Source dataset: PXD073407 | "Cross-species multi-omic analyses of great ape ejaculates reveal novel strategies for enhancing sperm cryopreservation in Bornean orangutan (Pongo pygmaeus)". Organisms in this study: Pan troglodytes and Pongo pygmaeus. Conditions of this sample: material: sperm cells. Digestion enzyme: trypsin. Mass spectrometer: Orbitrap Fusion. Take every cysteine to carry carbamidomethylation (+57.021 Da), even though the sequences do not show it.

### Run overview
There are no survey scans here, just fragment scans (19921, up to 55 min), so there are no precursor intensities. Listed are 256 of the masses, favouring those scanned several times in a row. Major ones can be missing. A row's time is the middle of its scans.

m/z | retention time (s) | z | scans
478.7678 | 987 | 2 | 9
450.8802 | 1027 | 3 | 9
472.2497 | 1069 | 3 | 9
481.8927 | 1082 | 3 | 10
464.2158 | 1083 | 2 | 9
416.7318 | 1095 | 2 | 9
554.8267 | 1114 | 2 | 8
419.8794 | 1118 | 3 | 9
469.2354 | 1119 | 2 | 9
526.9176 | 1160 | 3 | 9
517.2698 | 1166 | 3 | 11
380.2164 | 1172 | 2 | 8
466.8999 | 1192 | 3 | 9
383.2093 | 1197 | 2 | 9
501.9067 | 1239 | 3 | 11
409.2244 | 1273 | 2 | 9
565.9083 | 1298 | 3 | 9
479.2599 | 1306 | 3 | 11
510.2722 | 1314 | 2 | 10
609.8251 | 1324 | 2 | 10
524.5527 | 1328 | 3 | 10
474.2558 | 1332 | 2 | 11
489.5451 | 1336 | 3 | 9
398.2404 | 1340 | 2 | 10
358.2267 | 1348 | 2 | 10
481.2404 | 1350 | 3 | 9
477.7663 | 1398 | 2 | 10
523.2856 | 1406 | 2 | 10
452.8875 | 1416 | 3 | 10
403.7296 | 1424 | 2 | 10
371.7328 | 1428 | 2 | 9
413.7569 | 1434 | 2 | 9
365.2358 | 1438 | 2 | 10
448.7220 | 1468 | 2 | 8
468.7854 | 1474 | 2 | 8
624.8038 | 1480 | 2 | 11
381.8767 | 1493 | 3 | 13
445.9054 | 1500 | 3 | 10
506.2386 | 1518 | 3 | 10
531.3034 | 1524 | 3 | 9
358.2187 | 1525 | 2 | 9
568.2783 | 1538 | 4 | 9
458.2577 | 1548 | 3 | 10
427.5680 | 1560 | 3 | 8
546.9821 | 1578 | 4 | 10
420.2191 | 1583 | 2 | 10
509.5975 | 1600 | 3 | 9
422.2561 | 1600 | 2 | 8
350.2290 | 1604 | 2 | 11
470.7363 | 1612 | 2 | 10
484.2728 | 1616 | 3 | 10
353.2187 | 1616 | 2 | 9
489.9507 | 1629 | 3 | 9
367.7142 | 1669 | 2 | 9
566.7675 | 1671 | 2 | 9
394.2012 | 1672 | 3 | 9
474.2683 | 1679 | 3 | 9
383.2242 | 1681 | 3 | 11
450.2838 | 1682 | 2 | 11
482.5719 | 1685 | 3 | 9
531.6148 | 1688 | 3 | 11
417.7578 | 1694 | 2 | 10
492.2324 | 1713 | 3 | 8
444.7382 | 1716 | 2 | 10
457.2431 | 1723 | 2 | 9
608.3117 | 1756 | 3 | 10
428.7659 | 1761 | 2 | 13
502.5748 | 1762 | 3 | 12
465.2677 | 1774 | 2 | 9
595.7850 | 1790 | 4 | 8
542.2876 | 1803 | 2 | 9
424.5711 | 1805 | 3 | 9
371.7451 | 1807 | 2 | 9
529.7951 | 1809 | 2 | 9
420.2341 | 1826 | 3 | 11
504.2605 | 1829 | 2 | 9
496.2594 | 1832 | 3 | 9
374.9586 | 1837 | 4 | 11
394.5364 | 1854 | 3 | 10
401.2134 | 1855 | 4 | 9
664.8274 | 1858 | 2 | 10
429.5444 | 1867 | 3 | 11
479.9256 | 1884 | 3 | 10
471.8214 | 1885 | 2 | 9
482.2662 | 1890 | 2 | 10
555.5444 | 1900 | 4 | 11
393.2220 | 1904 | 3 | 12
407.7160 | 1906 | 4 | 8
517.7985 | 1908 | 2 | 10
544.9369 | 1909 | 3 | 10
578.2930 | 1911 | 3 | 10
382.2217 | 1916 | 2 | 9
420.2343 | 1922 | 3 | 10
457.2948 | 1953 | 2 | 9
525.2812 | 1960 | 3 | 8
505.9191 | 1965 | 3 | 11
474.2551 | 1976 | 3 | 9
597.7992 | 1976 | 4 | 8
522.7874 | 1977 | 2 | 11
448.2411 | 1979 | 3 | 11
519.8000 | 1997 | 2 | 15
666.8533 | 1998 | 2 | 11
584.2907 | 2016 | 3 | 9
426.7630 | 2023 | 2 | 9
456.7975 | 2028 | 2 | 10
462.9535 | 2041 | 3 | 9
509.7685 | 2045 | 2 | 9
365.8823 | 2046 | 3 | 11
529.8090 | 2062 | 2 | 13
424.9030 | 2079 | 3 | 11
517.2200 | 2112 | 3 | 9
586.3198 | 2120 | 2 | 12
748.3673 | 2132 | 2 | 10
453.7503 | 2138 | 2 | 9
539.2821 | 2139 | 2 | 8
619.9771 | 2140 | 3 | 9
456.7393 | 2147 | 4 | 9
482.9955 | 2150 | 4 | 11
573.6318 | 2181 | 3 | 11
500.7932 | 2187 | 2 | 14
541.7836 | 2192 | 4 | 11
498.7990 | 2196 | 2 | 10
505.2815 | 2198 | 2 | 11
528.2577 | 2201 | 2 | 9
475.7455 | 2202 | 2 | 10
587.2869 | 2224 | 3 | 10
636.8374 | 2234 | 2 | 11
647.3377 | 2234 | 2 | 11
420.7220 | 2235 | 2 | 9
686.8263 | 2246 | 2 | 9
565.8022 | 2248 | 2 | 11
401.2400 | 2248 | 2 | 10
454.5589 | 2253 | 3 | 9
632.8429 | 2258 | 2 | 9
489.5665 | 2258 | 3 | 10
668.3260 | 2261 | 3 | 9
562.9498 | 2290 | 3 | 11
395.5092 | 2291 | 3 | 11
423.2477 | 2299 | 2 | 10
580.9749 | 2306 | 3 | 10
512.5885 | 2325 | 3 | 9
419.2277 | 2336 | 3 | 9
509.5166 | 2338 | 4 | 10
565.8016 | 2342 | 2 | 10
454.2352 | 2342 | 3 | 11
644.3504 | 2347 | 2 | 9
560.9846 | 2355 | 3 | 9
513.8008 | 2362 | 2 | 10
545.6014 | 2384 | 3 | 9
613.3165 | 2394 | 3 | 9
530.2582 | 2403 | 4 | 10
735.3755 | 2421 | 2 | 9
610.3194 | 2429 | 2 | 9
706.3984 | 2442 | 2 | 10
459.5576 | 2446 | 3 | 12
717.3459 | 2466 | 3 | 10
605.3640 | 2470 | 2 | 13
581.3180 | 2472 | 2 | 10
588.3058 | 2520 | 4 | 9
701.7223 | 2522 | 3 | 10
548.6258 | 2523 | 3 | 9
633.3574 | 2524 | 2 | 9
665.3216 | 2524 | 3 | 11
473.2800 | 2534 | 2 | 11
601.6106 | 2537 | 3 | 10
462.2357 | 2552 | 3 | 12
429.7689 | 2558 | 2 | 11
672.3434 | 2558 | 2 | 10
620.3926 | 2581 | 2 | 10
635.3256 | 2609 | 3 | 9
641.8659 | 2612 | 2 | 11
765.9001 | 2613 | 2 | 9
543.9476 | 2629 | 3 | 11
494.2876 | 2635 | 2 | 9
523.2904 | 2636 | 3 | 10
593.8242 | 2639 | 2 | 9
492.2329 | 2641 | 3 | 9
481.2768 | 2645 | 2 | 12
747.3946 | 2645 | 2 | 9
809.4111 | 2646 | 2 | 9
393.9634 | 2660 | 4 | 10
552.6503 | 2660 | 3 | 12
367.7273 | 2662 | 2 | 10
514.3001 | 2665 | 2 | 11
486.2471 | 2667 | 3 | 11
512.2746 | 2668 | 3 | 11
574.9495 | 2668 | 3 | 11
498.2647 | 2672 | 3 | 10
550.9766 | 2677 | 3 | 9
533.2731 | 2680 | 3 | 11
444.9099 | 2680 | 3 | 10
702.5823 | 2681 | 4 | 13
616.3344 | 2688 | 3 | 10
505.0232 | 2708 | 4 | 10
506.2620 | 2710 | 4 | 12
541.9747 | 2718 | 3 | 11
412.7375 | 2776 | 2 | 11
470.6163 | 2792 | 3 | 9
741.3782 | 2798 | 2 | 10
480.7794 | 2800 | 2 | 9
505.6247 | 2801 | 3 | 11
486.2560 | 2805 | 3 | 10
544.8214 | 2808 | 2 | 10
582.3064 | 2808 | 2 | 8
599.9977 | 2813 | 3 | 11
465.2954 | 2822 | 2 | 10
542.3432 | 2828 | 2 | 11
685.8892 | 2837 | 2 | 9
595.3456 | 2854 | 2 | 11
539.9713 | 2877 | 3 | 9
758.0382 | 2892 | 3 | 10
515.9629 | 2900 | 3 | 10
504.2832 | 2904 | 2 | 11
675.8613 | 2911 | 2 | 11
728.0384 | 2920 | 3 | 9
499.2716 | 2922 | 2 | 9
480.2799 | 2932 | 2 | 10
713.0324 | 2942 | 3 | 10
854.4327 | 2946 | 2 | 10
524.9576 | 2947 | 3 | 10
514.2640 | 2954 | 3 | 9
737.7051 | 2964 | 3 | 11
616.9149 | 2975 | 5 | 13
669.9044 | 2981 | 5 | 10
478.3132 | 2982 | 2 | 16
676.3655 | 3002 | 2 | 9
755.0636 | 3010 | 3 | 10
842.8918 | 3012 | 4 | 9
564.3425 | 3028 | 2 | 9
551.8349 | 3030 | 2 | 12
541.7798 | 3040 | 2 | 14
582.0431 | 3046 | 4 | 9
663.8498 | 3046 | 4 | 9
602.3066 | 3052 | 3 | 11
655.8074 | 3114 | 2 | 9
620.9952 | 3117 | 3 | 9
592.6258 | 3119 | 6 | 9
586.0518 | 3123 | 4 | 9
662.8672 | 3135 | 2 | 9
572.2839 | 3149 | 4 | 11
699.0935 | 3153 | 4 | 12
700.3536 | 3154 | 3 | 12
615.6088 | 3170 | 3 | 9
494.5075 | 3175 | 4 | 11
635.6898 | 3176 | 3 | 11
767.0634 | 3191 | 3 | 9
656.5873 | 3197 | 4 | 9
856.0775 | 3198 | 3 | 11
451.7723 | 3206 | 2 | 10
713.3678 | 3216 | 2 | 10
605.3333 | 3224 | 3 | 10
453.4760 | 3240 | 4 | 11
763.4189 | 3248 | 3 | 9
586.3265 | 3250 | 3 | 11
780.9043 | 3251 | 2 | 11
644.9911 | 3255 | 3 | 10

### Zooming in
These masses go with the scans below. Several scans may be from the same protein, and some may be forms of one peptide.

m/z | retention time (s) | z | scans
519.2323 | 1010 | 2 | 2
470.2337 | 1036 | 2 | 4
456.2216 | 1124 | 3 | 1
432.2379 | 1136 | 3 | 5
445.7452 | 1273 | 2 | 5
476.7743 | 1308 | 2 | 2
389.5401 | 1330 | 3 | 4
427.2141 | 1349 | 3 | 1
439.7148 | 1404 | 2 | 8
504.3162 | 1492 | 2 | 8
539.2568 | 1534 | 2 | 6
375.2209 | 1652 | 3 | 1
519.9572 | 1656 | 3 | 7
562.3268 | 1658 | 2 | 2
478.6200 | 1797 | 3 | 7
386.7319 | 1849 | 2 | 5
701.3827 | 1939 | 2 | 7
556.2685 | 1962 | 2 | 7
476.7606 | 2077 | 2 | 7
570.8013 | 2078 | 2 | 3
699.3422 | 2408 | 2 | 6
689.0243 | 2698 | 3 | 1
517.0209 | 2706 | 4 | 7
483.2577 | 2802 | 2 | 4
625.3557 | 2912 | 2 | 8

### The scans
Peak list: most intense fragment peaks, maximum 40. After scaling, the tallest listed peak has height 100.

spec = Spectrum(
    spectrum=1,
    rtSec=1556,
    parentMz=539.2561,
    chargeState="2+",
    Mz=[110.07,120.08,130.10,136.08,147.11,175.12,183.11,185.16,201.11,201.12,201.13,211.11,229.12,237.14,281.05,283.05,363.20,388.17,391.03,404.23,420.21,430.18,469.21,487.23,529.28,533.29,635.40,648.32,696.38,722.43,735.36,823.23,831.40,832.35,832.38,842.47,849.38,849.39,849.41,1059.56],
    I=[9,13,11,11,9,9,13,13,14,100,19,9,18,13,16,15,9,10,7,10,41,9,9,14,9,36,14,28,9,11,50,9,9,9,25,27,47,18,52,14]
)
Labelled peaks: y1 +K 147.11, y4 +GTD 420.21, y5 +I 533.29, y6 +D 648.32, y7 +S 735.36, y8 +N 849.39, b2 +DL 229.12, b4 +NS 430.18, y8-H2O 831.40, y8-NH3 832.35, b2-H2O 211.11, a2 201.12
Suggested sequence: DLNSDIGTDK
ID confidence: very high, 99%
Protein: L-lactate dehydrogenase (LDHAL6B, H2Q9I9, Pan troglodytes)

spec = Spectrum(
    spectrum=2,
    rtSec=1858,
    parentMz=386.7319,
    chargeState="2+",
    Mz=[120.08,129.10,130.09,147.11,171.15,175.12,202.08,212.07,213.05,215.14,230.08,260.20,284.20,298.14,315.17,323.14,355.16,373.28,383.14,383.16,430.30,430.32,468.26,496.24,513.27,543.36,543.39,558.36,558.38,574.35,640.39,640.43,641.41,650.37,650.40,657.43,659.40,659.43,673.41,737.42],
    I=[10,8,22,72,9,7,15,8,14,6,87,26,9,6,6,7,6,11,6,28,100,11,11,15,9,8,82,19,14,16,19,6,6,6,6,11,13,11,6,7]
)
Labelled peaks: y1 +K 147.11, y2 +I 260.20, y3 +I 373.28, y4 +G 430.30, y5 +L 543.39, y6 +N 657.43, b2 +DN 230.08, b5 +LGI 513.27, y1-H2O 129.10, y1-NH3 130.09, b2-H2O 212.07, b2-NH3 213.05, b4-NH3 383.16, b5-NH3 496.24, a2 202.08, a3 315.17
Suggested sequence: DNLGIIK
ID confidence: very high, 99%
Protein: glycerol kinase (GK, A0A2I3SSJ2, Pan troglodytes)

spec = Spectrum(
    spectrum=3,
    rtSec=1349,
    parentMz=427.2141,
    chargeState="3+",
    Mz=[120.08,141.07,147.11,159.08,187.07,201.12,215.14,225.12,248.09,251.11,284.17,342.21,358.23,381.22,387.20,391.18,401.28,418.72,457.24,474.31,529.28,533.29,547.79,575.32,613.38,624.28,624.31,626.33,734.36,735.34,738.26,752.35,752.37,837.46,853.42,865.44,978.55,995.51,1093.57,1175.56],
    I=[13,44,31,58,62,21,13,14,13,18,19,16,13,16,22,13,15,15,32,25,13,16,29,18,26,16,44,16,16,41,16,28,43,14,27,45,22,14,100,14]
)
Labelled peaks: y1 +K 147.11, y2 +H 284.17, y5 +ENP 624.31, y6 +Q 752.37, y9 +DLL 1093.57, b2 +GE 187.07, y6-H2O 734.36, y6-NH3 735.34, a2 159.08
Suggested sequence: GEDLLQENPHK
ID confidence: very high, 99%
Protein: Tetratricopeptide repeat protein 39B (TTC39D, A0A2I3TDM7, Pan troglodytes)

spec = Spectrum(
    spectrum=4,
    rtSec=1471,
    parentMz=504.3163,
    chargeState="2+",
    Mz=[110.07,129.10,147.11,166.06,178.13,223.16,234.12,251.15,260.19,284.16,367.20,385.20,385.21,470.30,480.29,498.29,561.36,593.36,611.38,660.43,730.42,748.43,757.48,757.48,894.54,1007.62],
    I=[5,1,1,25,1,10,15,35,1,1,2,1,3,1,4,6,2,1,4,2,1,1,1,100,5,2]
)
Labelled peaks: y1 +K 147.11, y2 +I 260.19, y5 +STI 561.36, y6 +V 660.43, y7 +P 757.48, y8 +H 894.54, b2 +IH 251.15, b7 748.43, y1-H2O 129.10, b7-H2O 730.42, a2 223.16, PVSTI internal 498.29, PVSTII internal 611.38, imm H 110.07
Suggested sequence: IHPVSTIIK
ID confidence: very high, 99%
Protein: L-lactate dehydrogenase (LDHAL6B, H2Q9I9, Pan troglodytes)

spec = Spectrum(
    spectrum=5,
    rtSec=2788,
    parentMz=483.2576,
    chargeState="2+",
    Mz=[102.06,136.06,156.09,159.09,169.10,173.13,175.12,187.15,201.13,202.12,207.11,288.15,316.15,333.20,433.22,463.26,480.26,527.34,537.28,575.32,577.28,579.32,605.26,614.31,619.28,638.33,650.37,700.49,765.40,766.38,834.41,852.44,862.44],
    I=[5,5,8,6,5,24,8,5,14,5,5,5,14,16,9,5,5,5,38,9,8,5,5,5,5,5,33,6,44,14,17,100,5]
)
Labelled peaks: y2 +WK 333.20, y3 +F 480.26, y4 +G 537.28, y5 +I 650.37, y6 +D 765.40, y7 +S 852.44, b2 +LS 201.13, b3 +D 316.15, y7-H2O 834.41, a2 173.13, a3 288.15, imm W 159.09
Suggested sequence: LSDIGFWK
ID confidence: very high, 99%
Protein: Tektin (G2HGW3, Pan troglodytes)

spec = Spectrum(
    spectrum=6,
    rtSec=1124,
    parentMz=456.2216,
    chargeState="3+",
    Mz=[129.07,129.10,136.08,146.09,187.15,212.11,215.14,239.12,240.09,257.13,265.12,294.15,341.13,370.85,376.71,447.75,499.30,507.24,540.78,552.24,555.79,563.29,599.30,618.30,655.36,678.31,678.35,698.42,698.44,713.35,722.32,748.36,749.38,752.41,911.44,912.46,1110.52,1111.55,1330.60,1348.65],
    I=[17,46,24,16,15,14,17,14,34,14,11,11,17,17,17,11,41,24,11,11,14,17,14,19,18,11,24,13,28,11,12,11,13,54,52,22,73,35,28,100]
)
Labelled peaks: y5 655.36, y6 +P 752.41, y6²⁺ 376.71, y8²⁺ +TC 507.24, y9 +P 1110.52, y9³⁺ 370.85, b2 +QQ 257.13, b2-H2O 239.12, b2-NH3 240.09
Suggested sequence: QQPTCPHELTR
ID confidence: high, 90%
Protein: Cilia and flagella associated protein 77 (CFAP77, A0A2I3SLB8, Pan troglodytes)

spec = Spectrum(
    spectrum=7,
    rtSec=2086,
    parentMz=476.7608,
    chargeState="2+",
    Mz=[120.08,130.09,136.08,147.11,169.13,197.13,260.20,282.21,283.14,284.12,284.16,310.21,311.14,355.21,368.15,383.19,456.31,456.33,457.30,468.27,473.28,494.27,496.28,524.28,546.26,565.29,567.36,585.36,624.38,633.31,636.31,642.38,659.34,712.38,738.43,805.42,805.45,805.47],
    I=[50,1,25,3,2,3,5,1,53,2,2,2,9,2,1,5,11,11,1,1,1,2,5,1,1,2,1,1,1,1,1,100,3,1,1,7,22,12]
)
Labelled peaks: y1 +K 147.11, y2 +I 260.20, y4 +PV 456.31, y5 +E 585.36, y6 +G 642.38, y7 +Y 805.45, b2 +FY 311.14, b3 +G 368.15, y1-NH3 130.09, y5-H2O 567.36, y6-H2O 624.38, a2 283.14, PV-CO internal 169.13, PV internal 197.13, GEP internal 284.12, PVI internal 310.21, GEPV internal 383.19, imm F 120.08, imm Y 136.08
Suggested sequence: FYGEPVIK
ID confidence: very high, 99%
Protein: Saccharopine dehydrogenase-like oxidoreductase (SCCPDH, G2HEX1, Pan troglodytes)

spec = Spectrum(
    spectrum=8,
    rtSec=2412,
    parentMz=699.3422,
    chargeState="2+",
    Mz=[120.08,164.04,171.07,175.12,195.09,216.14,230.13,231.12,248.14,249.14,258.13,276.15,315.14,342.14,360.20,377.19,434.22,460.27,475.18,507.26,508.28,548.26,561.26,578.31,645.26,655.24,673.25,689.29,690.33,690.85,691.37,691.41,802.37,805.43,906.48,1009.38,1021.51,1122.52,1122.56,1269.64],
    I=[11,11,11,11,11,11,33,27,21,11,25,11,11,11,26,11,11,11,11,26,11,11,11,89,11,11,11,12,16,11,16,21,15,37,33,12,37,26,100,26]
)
Labelled peaks: y1 +R 175.12, y3 +NA 360.20, y4 +F 507.26, y5 +A 578.31, y7 +NL 805.43, y8 +T 906.48, y9 +D 1021.51, y10 +T 1122.56, y11 +F 1269.64, b4-NH3 475.18, b6-H2O 689.29, b7-H2O 802.37, a2 248.14, prec-H2O²⁺ 690.33, imm F 120.08
Suggested sequence: QFTDTNLAFNAR
ID confidence: very high, 99%
Protein: Tektin (G2HGW3, Pan troglodytes)

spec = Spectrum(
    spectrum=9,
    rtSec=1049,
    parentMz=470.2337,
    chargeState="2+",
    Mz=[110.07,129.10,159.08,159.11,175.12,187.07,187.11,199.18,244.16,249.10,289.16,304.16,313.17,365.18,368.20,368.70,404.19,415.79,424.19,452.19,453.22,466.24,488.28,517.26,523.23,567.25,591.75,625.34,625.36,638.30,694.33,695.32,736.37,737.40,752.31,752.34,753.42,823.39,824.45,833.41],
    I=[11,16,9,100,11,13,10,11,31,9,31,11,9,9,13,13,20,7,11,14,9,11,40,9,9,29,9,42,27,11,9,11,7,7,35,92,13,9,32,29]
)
Labelled peaks: y1 +R 175.12, y2 +E 304.16, y4 +AL 488.28, y5 +H 625.34, y5²⁺ 313.17, y7 +AQ 824.45, b2 +DA 187.07, b4 +QH 452.19, b5 +A 523.23, y6-NH3 736.37, y6-H2O²⁺ 368.20, y6-NH3²⁺ 368.70, a2 159.08, a4 424.19
Suggested sequence: DAQHALER
ID confidence: very high, 99%
Protein: Tektin (G2HGW3, Pan troglodytes)

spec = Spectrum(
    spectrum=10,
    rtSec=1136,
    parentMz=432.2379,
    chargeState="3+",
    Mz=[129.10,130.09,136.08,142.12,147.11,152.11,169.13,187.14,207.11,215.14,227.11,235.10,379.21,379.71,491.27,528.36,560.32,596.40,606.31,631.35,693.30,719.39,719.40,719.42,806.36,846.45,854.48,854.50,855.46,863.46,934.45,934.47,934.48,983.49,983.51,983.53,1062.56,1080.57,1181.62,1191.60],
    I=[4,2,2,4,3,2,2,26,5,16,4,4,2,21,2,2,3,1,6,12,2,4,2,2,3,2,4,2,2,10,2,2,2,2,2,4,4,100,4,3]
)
Labelled peaks: y1 +K 147.11, y5 596.40, y7 +EE 854.48, y8 +E 983.51, y9 +P 1080.57, y10 +T 1181.62, b2 +LT 215.14, y1-H2O 129.10, y1-NH3 130.09, y9-H2O 1062.56, a2 187.14
Suggested sequence: LTPEEEAHLKK
ID confidence: very high, 99%
Protein: L-lactate dehydrogenase (LDHAL6B, H2Q9I9, Pan troglodytes)

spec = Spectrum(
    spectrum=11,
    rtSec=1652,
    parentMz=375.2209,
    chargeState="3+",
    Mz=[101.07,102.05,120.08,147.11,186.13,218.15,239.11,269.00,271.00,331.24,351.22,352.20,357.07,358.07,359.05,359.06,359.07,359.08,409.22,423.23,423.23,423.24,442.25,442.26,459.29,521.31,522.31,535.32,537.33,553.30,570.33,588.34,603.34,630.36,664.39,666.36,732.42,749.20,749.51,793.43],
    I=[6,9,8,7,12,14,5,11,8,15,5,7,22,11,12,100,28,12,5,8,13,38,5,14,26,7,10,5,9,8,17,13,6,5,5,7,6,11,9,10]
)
Labelled peaks: y1 +K 147.11, y2 +A 218.15, y4 +QI 459.29, y5 +E 588.34, y6²⁺ +L 351.22, b2 +TH 239.11, b3 +I 352.20, b4 +A 423.23, b7 +LEQ 793.43, y4-NH3 442.26, y5-H2O 570.33, imm Q 101.07, imm E 102.05
Suggested sequence: THIALEQIAK
ID confidence: very high, 99%
Protein: Tetratricopeptide repeat protein 39B (TTC39D, A0A2I3TDM7, Pan troglodytes)

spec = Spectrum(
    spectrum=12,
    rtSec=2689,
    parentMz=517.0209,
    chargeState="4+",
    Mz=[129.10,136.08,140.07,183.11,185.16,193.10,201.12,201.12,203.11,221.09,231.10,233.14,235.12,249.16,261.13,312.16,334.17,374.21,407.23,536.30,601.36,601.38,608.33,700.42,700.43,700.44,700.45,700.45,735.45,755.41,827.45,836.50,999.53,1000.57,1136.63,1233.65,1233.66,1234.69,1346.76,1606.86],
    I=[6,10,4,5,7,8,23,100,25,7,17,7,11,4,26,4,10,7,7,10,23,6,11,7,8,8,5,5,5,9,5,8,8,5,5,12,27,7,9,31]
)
Labelled peaks: y3 +PYK 407.23, y6 +SLK 735.45, y7 +T 836.50, y9 +HY 1136.63, y10 +P 1233.66, y11 +I 1346.76, y12²⁺ +Y 755.41, y13 +P 1606.86, y13³⁺ 536.30, y1-H2O 129.10, y10-H2O²⁺ 608.33, b3-H2O 312.16, a2 201.12, TE-CO internal 203.11, TE internal 231.10, PH internal 235.12, PY internal 261.13, PYI internal 374.21, imm Y 136.08
Suggested sequence: DLTEPYIPHYTSLKPYK
ID confidence: very high, 99%
Protein: Ciliary microtubule inner protein 2A (CIMIP2A, H2R0T3, Pan troglodytes)

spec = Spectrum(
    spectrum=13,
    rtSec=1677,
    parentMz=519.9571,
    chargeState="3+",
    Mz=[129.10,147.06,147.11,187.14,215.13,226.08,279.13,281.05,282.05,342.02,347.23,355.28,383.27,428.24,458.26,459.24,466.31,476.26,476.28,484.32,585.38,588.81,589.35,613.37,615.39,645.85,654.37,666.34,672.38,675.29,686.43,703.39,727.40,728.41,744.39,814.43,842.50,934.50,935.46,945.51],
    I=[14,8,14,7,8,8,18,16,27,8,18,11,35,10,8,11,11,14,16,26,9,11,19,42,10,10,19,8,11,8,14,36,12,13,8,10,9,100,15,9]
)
Labelled peaks: y1 +K 147.11, y3 +TV 347.23, y5 +LE 589.35, y6 +N 703.39, y8 +NQ 945.51, b3 +RLL 383.27, b4 +T 484.32, b5 +E 613.37, b6 +N 727.40, b7²⁺ +Q 428.24, y1-H2O 129.10, y4-H2O 458.26, y4-NH3 459.24, y7-NH3 814.43, b4-H2O 466.31, b8-H2O²⁺ 476.26, a3 355.28
Suggested sequence: RLLTENQNLETVK
ID confidence: very high, 99%
Protein: Tektin (G2HGW3, Pan troglodytes)

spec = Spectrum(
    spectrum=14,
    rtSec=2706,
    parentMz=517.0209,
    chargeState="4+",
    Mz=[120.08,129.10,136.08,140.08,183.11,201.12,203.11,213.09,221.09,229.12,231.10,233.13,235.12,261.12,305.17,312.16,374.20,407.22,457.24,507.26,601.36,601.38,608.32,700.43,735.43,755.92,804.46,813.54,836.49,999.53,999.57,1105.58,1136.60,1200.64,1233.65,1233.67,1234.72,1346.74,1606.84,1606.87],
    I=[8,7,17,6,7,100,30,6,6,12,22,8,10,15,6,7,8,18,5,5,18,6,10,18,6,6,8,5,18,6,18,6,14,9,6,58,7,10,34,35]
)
Same precursor as scan 12 and at about the same time. Recurring here: scan 12's y3, y7, y9, y10, y11 and y13.
Labelled peaks: y3 +PYK 407.22, y6 +SLK 735.43, y7 +T 836.49, y9 +HY 1136.60, y10 +P 1233.67, y11 +I 1346.74, y13 +PY 1606.87, b2 +DL 229.12, y10-H2O²⁺ 608.32, b3-H2O 312.16, a2 201.12, PY-CO internal 233.13, PY internal 261.12, PYI internal 374.20, imm Y 136.08
Suggested sequence: DLTEPYIPHYTSLKPYK
ID confidence: very high, 99%
Protein: Ciliary microtubule inner protein 2A (CIMIP2A, H2R0T3, Pan troglodytes)

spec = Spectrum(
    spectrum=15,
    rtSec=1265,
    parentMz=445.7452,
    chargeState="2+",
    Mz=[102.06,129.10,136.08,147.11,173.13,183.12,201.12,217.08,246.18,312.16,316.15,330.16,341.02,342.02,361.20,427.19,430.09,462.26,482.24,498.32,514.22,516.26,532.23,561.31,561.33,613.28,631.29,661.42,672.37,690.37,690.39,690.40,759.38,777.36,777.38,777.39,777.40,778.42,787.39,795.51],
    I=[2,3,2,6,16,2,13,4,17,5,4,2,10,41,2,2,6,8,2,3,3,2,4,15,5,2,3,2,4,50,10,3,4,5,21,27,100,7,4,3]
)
Labelled peaks: y1 +K 147.11, y2 +V 246.18, y3 +D 361.20, y4 +T 462.26, y5 +V 561.33, y6 +E 690.37, y7 +S 777.40, b2 +IS 201.12, b3 +E 330.16, y1-H2O 129.10, y7-H2O 759.38, b2-H2O 183.12, b3-H2O 312.16, a2 173.13, SE internal 217.08, imm E 102.06
Suggested sequence: ISEVTDVK
ID confidence: very high, 99%
Protein: Tektin (G2HGW3, Pan troglodytes)

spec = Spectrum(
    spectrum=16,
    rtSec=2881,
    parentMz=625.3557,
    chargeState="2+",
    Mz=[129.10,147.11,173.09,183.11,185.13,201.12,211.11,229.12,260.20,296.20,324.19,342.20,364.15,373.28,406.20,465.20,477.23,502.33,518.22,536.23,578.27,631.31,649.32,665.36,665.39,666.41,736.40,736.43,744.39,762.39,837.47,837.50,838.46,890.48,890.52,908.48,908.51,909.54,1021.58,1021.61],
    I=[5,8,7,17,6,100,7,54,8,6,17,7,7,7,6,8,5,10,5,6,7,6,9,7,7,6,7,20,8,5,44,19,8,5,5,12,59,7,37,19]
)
Labelled peaks: y1 +K 147.11, y2 +I 260.20, y3 +I 373.28, y4 +E 502.33, y5 +Y 665.39, y6 +A 736.43, y7 +T 837.47, y8 +A 908.51, y9 +I 1021.58, b2 +EV 229.12, b3 +I 342.20, y1-H2O 129.10, b2-H2O 211.11, b3-H2O 324.19, a2 201.12, AT internal 173.09, IA internal 185.13, AYE internal 364.15, YEI internal 406.20, TAYE internal 465.20, AYEI internal 477.23
Suggested sequence: EVIATAYEIIK
ID confidence: very high, 99%
Protein: L-lactate dehydrogenase (LDHAL6B, H2Q9I9, Pan troglodytes)

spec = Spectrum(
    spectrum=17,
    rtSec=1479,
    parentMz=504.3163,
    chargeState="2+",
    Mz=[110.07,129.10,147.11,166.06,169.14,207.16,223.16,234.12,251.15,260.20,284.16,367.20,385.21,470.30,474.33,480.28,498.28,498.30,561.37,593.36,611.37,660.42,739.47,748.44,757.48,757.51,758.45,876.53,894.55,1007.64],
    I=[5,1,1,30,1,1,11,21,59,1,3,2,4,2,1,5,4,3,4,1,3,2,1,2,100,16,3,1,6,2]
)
Same precursor as scan 4 and at about the same time. Recurring here: scan 4's b2, b7, y1, y2, y5, y6, y7 and y8.
Labelled peaks: y1 +K 147.11, y2 +I 260.20, y4 +TI 474.33, y5 +S 561.37, y6 +V 660.42, y7 +P 757.48, y8 +H 894.55, b2 +IH 251.15, b7 748.44, y1-H2O 129.10, y7-H2O 739.47, y8-H2O 876.53, a2 223.16, PVS internal 284.16, PVST internal 385.21, imm H 110.07
Suggested sequence: IHPVSTIIK
ID confidence: very high, 99%
Protein: L-lactate dehydrogenase (LDHAL6B, H2Q9I9, Pan troglodytes)

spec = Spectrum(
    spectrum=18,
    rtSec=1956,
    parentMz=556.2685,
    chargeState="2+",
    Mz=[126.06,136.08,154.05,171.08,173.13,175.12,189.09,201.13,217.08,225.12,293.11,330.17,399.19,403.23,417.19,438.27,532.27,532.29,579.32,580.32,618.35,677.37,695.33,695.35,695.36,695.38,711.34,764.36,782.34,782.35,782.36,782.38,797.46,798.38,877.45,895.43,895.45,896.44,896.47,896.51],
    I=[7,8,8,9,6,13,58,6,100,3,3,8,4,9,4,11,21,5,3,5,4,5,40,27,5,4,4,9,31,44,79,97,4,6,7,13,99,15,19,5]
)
Labelled peaks: y1 +R 175.12, y3 +LD 403.23, y4 +E 532.27, y5 +Y 695.33, y6 +S 782.36, y7 +L 895.45, b2 +SE 217.08, b3 +L 330.17, b4 +S 417.19, y6-H2O 764.36, y7-H2O 877.45, b4-H2O 399.19, a2 189.09, YE internal 293.11, imm Y 136.08
Suggested sequence: SELSYELDR
ID confidence: very high, 99%
Protein: Tektin (G2HGW3, Pan troglodytes)

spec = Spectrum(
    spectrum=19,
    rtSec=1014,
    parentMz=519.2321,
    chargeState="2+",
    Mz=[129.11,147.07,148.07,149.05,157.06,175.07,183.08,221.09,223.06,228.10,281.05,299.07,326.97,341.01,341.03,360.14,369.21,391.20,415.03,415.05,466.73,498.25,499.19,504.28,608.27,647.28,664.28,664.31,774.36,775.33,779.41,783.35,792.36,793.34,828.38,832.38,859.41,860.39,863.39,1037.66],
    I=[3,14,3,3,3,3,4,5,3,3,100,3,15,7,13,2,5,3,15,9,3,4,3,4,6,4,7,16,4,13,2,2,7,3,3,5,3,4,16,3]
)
Labelled peaks: y4 504.28, y5 +C 664.31, y6 +Q 792.36, y7 +A 863.39, b2 +SS 175.07, b6 647.28, y6-H2O 774.36, y6-NH3 775.33, b2-H2O 157.06, b3-H2O 228.10, AQC internal 360.14
Suggested sequence: SSAQCIDEK
ID confidence: very high, 99%
Protein: Tektin (G2HGW3, Pan troglodytes)

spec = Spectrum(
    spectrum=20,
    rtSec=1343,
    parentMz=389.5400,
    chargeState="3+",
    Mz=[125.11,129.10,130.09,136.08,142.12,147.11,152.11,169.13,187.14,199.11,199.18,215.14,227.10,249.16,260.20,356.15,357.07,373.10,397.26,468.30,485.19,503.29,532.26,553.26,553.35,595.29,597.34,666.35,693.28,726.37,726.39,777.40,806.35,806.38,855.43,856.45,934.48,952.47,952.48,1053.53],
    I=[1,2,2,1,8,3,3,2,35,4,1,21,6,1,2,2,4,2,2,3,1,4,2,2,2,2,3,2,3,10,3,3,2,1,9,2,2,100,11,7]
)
Against scan 10, the neutral mass is about 128.09 Da lighter. The peaks in common include scan 10's b2 and y1. Moved by the same mass: scan 10's y5 to 468.30 (y4 here), y7 to 726.37 (y6 here), y8 to 855.43 (y7 here), y9 to 952.47 (y8 here), y10 to 1053.53 (y9 here).
Labelled peaks: y1 +K 147.11, y2 +L 260.20, y3 +H 397.26, y4 +A 468.30, y5 +E 597.34, y6 +E 726.37, y7 +E 855.43, y8 +P 952.47, y9 +T 1053.53, b2 +LT 215.14, y1-NH3 130.09, y8-H2O 934.48, a2 187.14, PE internal 227.10, PEE internal 356.15, PEEE internal 485.19
Suggested sequence: LTPEEEAHLK
ID confidence: very high, 99%
Protein: L-lactate dehydrogenase (LDHAL6B, H2Q9I9, Pan troglodytes)

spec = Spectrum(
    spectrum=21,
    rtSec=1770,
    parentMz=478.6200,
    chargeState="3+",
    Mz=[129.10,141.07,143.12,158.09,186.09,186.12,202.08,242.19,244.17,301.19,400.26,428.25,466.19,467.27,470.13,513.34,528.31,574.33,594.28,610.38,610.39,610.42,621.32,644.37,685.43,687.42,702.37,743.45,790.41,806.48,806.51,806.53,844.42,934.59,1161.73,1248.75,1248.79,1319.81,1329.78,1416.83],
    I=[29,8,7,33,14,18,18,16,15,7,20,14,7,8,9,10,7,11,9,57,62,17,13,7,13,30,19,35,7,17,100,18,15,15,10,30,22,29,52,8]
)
Labelled peaks: y2 +PK 244.17, y3 +G 301.19, y4 +V 400.26, y5 +L 513.34, y6 +P 610.39, y8 +PV 806.51, y9 +K 934.59, y11 +NL 1161.73, y12 +S 1248.75, y13 +A 1319.81, b13²⁺ 644.37, y1-H2O 129.10, a2 158.09, SN internal 202.08
Suggested sequence: NASNLKPVPLVGPK
ID confidence: very high, 99%
Protein: Saccharopine dehydrogenase-like oxidoreductase (SCCPDH, G2HEX1, Pan troglodytes)

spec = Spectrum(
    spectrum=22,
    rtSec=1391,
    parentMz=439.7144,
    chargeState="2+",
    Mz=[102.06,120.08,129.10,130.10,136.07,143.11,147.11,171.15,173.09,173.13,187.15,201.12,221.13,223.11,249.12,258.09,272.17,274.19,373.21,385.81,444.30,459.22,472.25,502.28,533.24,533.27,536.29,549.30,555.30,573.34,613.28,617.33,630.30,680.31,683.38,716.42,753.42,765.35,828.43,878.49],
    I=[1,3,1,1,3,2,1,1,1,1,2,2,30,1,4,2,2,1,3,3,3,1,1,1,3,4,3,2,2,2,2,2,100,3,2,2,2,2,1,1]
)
Labelled peaks: y2 +PR 272.17, y3 +T 373.21, y4 +C 533.24, y5 +P 630.30, b2 +TF 249.12, y5-NH3 613.28, a2 221.13, PC internal 258.09, imm F 120.08
Suggested sequence: TFPCTPR
ID confidence: moderate, 75%
Protein: Tektin (G2HGW3, Pan troglodytes), if the peptide is right

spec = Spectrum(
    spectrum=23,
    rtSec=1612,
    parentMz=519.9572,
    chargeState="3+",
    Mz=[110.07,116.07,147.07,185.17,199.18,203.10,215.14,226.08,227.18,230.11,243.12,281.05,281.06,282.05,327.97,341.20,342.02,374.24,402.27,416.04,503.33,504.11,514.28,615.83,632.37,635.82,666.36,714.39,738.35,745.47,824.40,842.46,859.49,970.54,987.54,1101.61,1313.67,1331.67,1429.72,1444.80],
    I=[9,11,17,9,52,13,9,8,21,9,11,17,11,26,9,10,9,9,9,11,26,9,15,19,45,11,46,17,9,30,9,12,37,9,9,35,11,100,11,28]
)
Labelled peaks: y4 503.33, y5 +E 632.37, y6 +L 745.47, y7 +N 859.49, y9 +NQ 1101.61, y10²⁺ +E 615.83, y11 +T 1331.67, y11²⁺ 666.36, y12 +L 1444.80, b2 +LL 227.18, y8-NH3 970.54, y11-H2O 1313.67, y12-NH3²⁺ 714.39, a2 199.18, prec-NH3³⁺ 514.28
Suggested sequence: LLTENQNLETVKR
ID confidence: very high, 99%
Protein: Tektin (G2HGW3, Pan troglodytes)

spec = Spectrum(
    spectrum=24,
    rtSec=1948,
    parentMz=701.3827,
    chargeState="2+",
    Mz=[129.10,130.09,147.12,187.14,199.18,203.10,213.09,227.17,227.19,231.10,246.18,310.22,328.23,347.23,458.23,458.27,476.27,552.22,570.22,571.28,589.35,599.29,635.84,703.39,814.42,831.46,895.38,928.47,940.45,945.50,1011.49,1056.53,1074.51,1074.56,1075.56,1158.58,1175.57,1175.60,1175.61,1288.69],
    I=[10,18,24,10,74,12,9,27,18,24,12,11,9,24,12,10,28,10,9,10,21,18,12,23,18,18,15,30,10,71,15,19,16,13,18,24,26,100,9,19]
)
Compared with scan 13, this peptide measures about 156.10 Da lighter. Recurring here: scan 13's y1, y3, y5, y6 and y8. Moved by the same mass: scan 13's b3 to 227.17 (b2 here), b4 to 328.23 (b3 here).
Labelled peaks: y1 +K 147.12, y2 +V 246.18, y3 +T 347.23, y4 +E 476.27, y5 +L 589.35, y6 +N 703.39, y7 +Q 831.46, y8 +N 945.50, y9 +E 1074.56, y10 +T 1175.60, y11 +L 1288.69, b2 +LL 227.17, b3 +T 328.23, y1-H2O 129.10, y1-NH3 130.09, y7-NH3 814.42, y8-NH3 928.47, y9-H2O 1056.53, y10-NH3 1158.58, y11-H2O²⁺ 635.84, b3-H2O 310.22, a2 199.18, TE-CO internal 203.10, TE-H2O internal 213.09, TE internal 231.10, LTEN internal 458.23
Suggested sequence: LLTENQNLETVK
ID confidence: very high, 99%
Protein: Tektin (G2HGW3, Pan troglodytes)

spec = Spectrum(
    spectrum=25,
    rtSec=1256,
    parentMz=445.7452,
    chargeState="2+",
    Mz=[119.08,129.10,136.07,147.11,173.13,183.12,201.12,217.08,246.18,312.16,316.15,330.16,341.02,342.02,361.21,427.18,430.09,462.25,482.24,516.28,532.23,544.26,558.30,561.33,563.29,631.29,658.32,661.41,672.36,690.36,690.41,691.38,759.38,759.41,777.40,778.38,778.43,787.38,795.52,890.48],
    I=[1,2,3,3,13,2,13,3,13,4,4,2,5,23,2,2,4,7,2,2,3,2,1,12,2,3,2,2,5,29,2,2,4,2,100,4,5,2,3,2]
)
Same precursor as scan 15 and at about the same time. Shared peaks include scan 15's b3, y1, y2, y3, y4, y5, y6 and y7.
Labelled peaks: y1 +K 147.11, y2 +V 246.18, y3 +D 361.21, y4 +T 462.25, y5 +V 561.33, y6 +E 690.36, y7 +S 777.40, b2 +IS 201.12, b3 +E 330.16, y1-H2O 129.10, y6-H2O 672.36, y7-H2O 759.38, b2-H2O 183.12, b3-H2O 312.16, a2 173.13, prec 890.48, SE internal 217.08, SEV internal 316.15
Suggested sequence: ISEVTDVK
ID confidence: very high, 99%
Protein: Tektin (G2HGW3, Pan troglodytes)

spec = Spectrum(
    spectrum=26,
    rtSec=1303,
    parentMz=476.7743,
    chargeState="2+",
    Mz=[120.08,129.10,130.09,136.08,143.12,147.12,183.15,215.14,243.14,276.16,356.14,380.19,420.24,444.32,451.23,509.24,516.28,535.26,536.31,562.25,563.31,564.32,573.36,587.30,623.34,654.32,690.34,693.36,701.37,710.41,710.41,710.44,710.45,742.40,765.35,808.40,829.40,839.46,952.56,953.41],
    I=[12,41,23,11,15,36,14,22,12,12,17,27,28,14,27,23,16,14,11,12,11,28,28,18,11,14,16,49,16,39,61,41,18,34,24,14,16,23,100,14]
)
Labelled peaks: y1 +K 147.12, y4 +LAI 444.32, y5 +E 573.36, y6 +H 710.41, y7 +E 839.46, y7²⁺ 420.24, b2 +LE 243.14, b3 +H 380.19, b4 +E 509.24, b6 +LA 693.36, y1-NH3 130.09, a2 215.14, HELA internal 451.23
Suggested sequence: LEHELAIK
ID confidence: very high, 99%
Protein: Tektin (G2HGW3, Pan troglodytes)

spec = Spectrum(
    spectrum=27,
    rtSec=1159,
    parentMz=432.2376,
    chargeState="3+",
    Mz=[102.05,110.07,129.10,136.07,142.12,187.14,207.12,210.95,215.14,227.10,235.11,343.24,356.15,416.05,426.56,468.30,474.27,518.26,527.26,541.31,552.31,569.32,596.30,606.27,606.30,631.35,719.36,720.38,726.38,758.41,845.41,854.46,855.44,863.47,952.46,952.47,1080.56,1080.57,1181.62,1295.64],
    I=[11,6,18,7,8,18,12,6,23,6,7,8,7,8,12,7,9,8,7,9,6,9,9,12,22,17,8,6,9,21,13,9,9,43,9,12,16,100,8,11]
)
Labelled peaks: none
Suggested sequence: no reliable match

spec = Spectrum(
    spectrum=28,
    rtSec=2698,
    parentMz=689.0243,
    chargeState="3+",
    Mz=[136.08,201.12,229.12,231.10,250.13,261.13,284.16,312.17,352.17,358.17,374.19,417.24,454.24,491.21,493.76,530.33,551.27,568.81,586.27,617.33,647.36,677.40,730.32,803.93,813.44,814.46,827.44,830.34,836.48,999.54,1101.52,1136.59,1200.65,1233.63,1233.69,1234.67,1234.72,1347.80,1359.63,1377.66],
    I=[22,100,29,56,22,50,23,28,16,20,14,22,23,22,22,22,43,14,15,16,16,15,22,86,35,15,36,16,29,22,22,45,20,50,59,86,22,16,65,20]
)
Labelled peaks: y7 836.48, y8 +Y 999.54, y9 +H 1136.59, y9²⁺ 568.81, y10 +P 1233.63, y10²⁺ 617.33, y13²⁺ +PYI 803.93, a2 201.12, TEPY internal 491.21, imm Y 136.08
Suggested sequence: DLTEPYIPHYTSLKPYK
ID confidence: high, 90%
Protein: Ciliary microtubule inner protein 2A (CIMIP2A, H2R0T3, Pan troglodytes)

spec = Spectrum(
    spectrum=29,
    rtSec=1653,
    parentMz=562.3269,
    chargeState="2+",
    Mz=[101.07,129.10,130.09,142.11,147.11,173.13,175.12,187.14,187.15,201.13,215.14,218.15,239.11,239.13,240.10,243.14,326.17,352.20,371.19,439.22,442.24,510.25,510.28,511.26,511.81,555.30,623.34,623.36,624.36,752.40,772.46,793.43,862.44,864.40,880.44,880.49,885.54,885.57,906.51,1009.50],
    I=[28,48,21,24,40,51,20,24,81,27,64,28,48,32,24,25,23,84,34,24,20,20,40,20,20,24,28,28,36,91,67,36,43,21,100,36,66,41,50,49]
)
Same neutral mass as scan 11, in a different charge state and at about the same time. The peaks in common include scan 11's b2, b3, b7, y1 and y2.
Labelled peaks: y1 +K 147.11, y2 +A 218.15, y7 772.46, y8 +I 885.54, y9²⁺ +H 511.81, b2 +TH 239.11, b3 +I 352.20, b7 793.43, b8 +I 906.51, LEQ internal 371.19, imm Q 101.07
Suggested sequence: THIALEQIAK
ID confidence: very high, 99%
Protein: Tetratricopeptide repeat protein 39B (TTC39D, A0A2I3TDM7, Pan troglodytes)

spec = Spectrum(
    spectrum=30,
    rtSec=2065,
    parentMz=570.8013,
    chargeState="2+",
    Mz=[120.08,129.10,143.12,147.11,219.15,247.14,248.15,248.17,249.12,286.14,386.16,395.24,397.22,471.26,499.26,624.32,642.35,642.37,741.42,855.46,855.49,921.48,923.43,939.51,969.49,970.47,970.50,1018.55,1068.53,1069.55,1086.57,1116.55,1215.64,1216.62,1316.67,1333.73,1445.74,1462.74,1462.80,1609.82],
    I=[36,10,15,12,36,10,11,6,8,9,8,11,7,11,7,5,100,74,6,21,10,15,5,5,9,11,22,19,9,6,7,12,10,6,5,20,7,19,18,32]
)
Labelled peaks: y6 642.35, y7 +V 741.42, y9 +GG 855.46, y10 +D 970.50, b3 +GLD 286.14, b6 +GGV 499.26, a6 471.26
Suggested sequence: GLDGGVPEAIGR
ID confidence: high, 90%
Protein: Cilia and flagella associated protein 77 (CFAP77, A0A2I3SLB8, Pan troglodytes)

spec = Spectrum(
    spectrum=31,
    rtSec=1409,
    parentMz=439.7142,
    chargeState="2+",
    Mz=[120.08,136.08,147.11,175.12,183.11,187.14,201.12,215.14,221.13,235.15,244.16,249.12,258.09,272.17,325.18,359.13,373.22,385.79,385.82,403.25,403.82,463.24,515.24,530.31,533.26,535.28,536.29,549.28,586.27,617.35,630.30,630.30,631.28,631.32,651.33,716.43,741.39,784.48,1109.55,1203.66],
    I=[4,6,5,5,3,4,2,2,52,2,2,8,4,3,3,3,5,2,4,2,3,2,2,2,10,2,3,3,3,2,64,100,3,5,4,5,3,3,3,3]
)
Labelled peaks: y1 +R 175.12, y2 +P 272.17, y3 +T 373.22, y4 +C 533.26, y5 +P 630.30, b2 +TF 249.12, y4-H2O 515.24, a2 221.13, PC internal 258.09, imm F 120.08
Suggested sequence: TFPCTPR
ID confidence: very high, 98%
Protein: Tektin (G2HGW3, Pan troglodytes)

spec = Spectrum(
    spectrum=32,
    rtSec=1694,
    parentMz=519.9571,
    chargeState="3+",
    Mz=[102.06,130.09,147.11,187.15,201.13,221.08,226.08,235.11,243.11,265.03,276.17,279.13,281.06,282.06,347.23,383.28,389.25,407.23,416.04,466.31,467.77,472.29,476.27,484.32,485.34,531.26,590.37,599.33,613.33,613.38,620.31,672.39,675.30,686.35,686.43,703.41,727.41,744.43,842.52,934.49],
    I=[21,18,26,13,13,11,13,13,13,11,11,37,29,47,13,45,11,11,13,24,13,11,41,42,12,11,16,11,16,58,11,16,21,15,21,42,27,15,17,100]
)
The same precursor as scan 13 and at about the same time. The peaks in common include scan 13's b3, b4, b5, b6, y1, y3 and y6.
Labelled peaks: y1 +K 147.11, y3 +TV 347.23, y4 +E 476.27, y6 +NL 703.41, b3 +RLL 383.28, b4 +T 484.32, b5 +E 613.38, b6 +N 727.41, y1-NH3 130.09, y7-H2O²⁺ 407.23, b4-H2O 466.31, imm E 102.06
Suggested sequence: RLLTENQNLETVK
ID confidence: very high, 99%
Protein: Tektin (G2HGW3, Pan troglodytes)

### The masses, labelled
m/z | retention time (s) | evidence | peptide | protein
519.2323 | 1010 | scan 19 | SSAQCIDEK | Tektin (G2HGW3)
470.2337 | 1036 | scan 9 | DAQHALER | Tektin (G2HGW3)
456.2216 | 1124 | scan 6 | QQPTCPHELTR | CFAP77
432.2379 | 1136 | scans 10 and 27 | LTPEEEAHLKK | LDHAL6B
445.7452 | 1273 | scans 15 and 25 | ISEVTDVK | Tektin (G2HGW3)
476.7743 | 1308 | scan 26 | LEHELAIK | Tektin (G2HGW3)
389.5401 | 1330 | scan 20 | LTPEEEAHLK | LDHAL6B
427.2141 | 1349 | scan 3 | GEDLLQENPHK | TTC39D
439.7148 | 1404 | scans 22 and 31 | TFPCTPR | Tektin (G2HGW3)
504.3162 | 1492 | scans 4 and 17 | IHPVSTIIK | LDHAL6B
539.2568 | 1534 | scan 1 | DLNSDIGTDK | LDHAL6B
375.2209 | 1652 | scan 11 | THIALEQIAK | TTC39D
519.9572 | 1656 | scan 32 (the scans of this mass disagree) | RLLTENQNLETVK | Tektin (G2HGW3)
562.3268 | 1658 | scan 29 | THIALEQIAK | TTC39D
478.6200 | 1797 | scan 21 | NASNLKPVPLVGPK | SCCPDH
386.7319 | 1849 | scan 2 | DNLGIIK | glycerol kinase (A0A2I3SSJ2)
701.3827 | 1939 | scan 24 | LLTENQNLETVK | Tektin (G2HGW3)
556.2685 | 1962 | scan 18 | SELSYELDR | Tektin (G2HGW3)
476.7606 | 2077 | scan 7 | FYGEPVIK | SCCPDH
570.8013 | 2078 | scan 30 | GLDGGVPEAIGR | CFAP77
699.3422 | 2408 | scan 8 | QFTDTNLAFNAR | Tektin (G2HGW3)
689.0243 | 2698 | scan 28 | DLTEPYIPHYTSLKPYK | CIMIP2A
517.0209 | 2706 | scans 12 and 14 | DLTEPYIPHYTSLKPYK | CIMIP2A
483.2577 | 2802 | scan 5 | LSDIGFWK | Tektin (G2HGW3)
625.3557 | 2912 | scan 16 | EVIATAYEIIK | LDHAL6B

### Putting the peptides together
- Scans 1, 4, 10, 16, 17 and 20: 5 peptides of L-lactate dehydrogenase (LDHAL6B, H2Q9I9, Pan troglodytes). These scans cover residues 262-271, 282-292, 319-327 and 357-367 of its 381 residues.
- Scans 3, 11 and 29: 2 peptides of Tetratricopeptide repeat protein 39B (TTC39D, A0A2I3TDM7, Pan troglodytes). These scans cover residues 311-321 and 412-421 of its 425 residues.
- Scans 5, 8, 9, 13, 15, 18, 19, 23, 24, 25, 26, 31 and 32: 11 peptides of Tektin (G2HGW3, Pan troglodytes). These scans cover residues 145-174, 244-251, 257-265, 334-353, 450-457 and 474-480 of its 485 residues. Scan 22 may belong here too.
- Scans 6 and 30: 2 peptides of Cilia and flagella associated protein 77 (CFAP77, A0A2I3SLB8, Pan troglodytes). These scans cover residues 127-138 and 144-154 of its 320 residues.
- Scans 7 and 21: 2 peptides of Saccharopine dehydrogenase-like oxidoreductase (SCCPDH, G2HEX1, Pan troglodytes). These scans cover residues 104-111 and 215-228 of its 429 residues.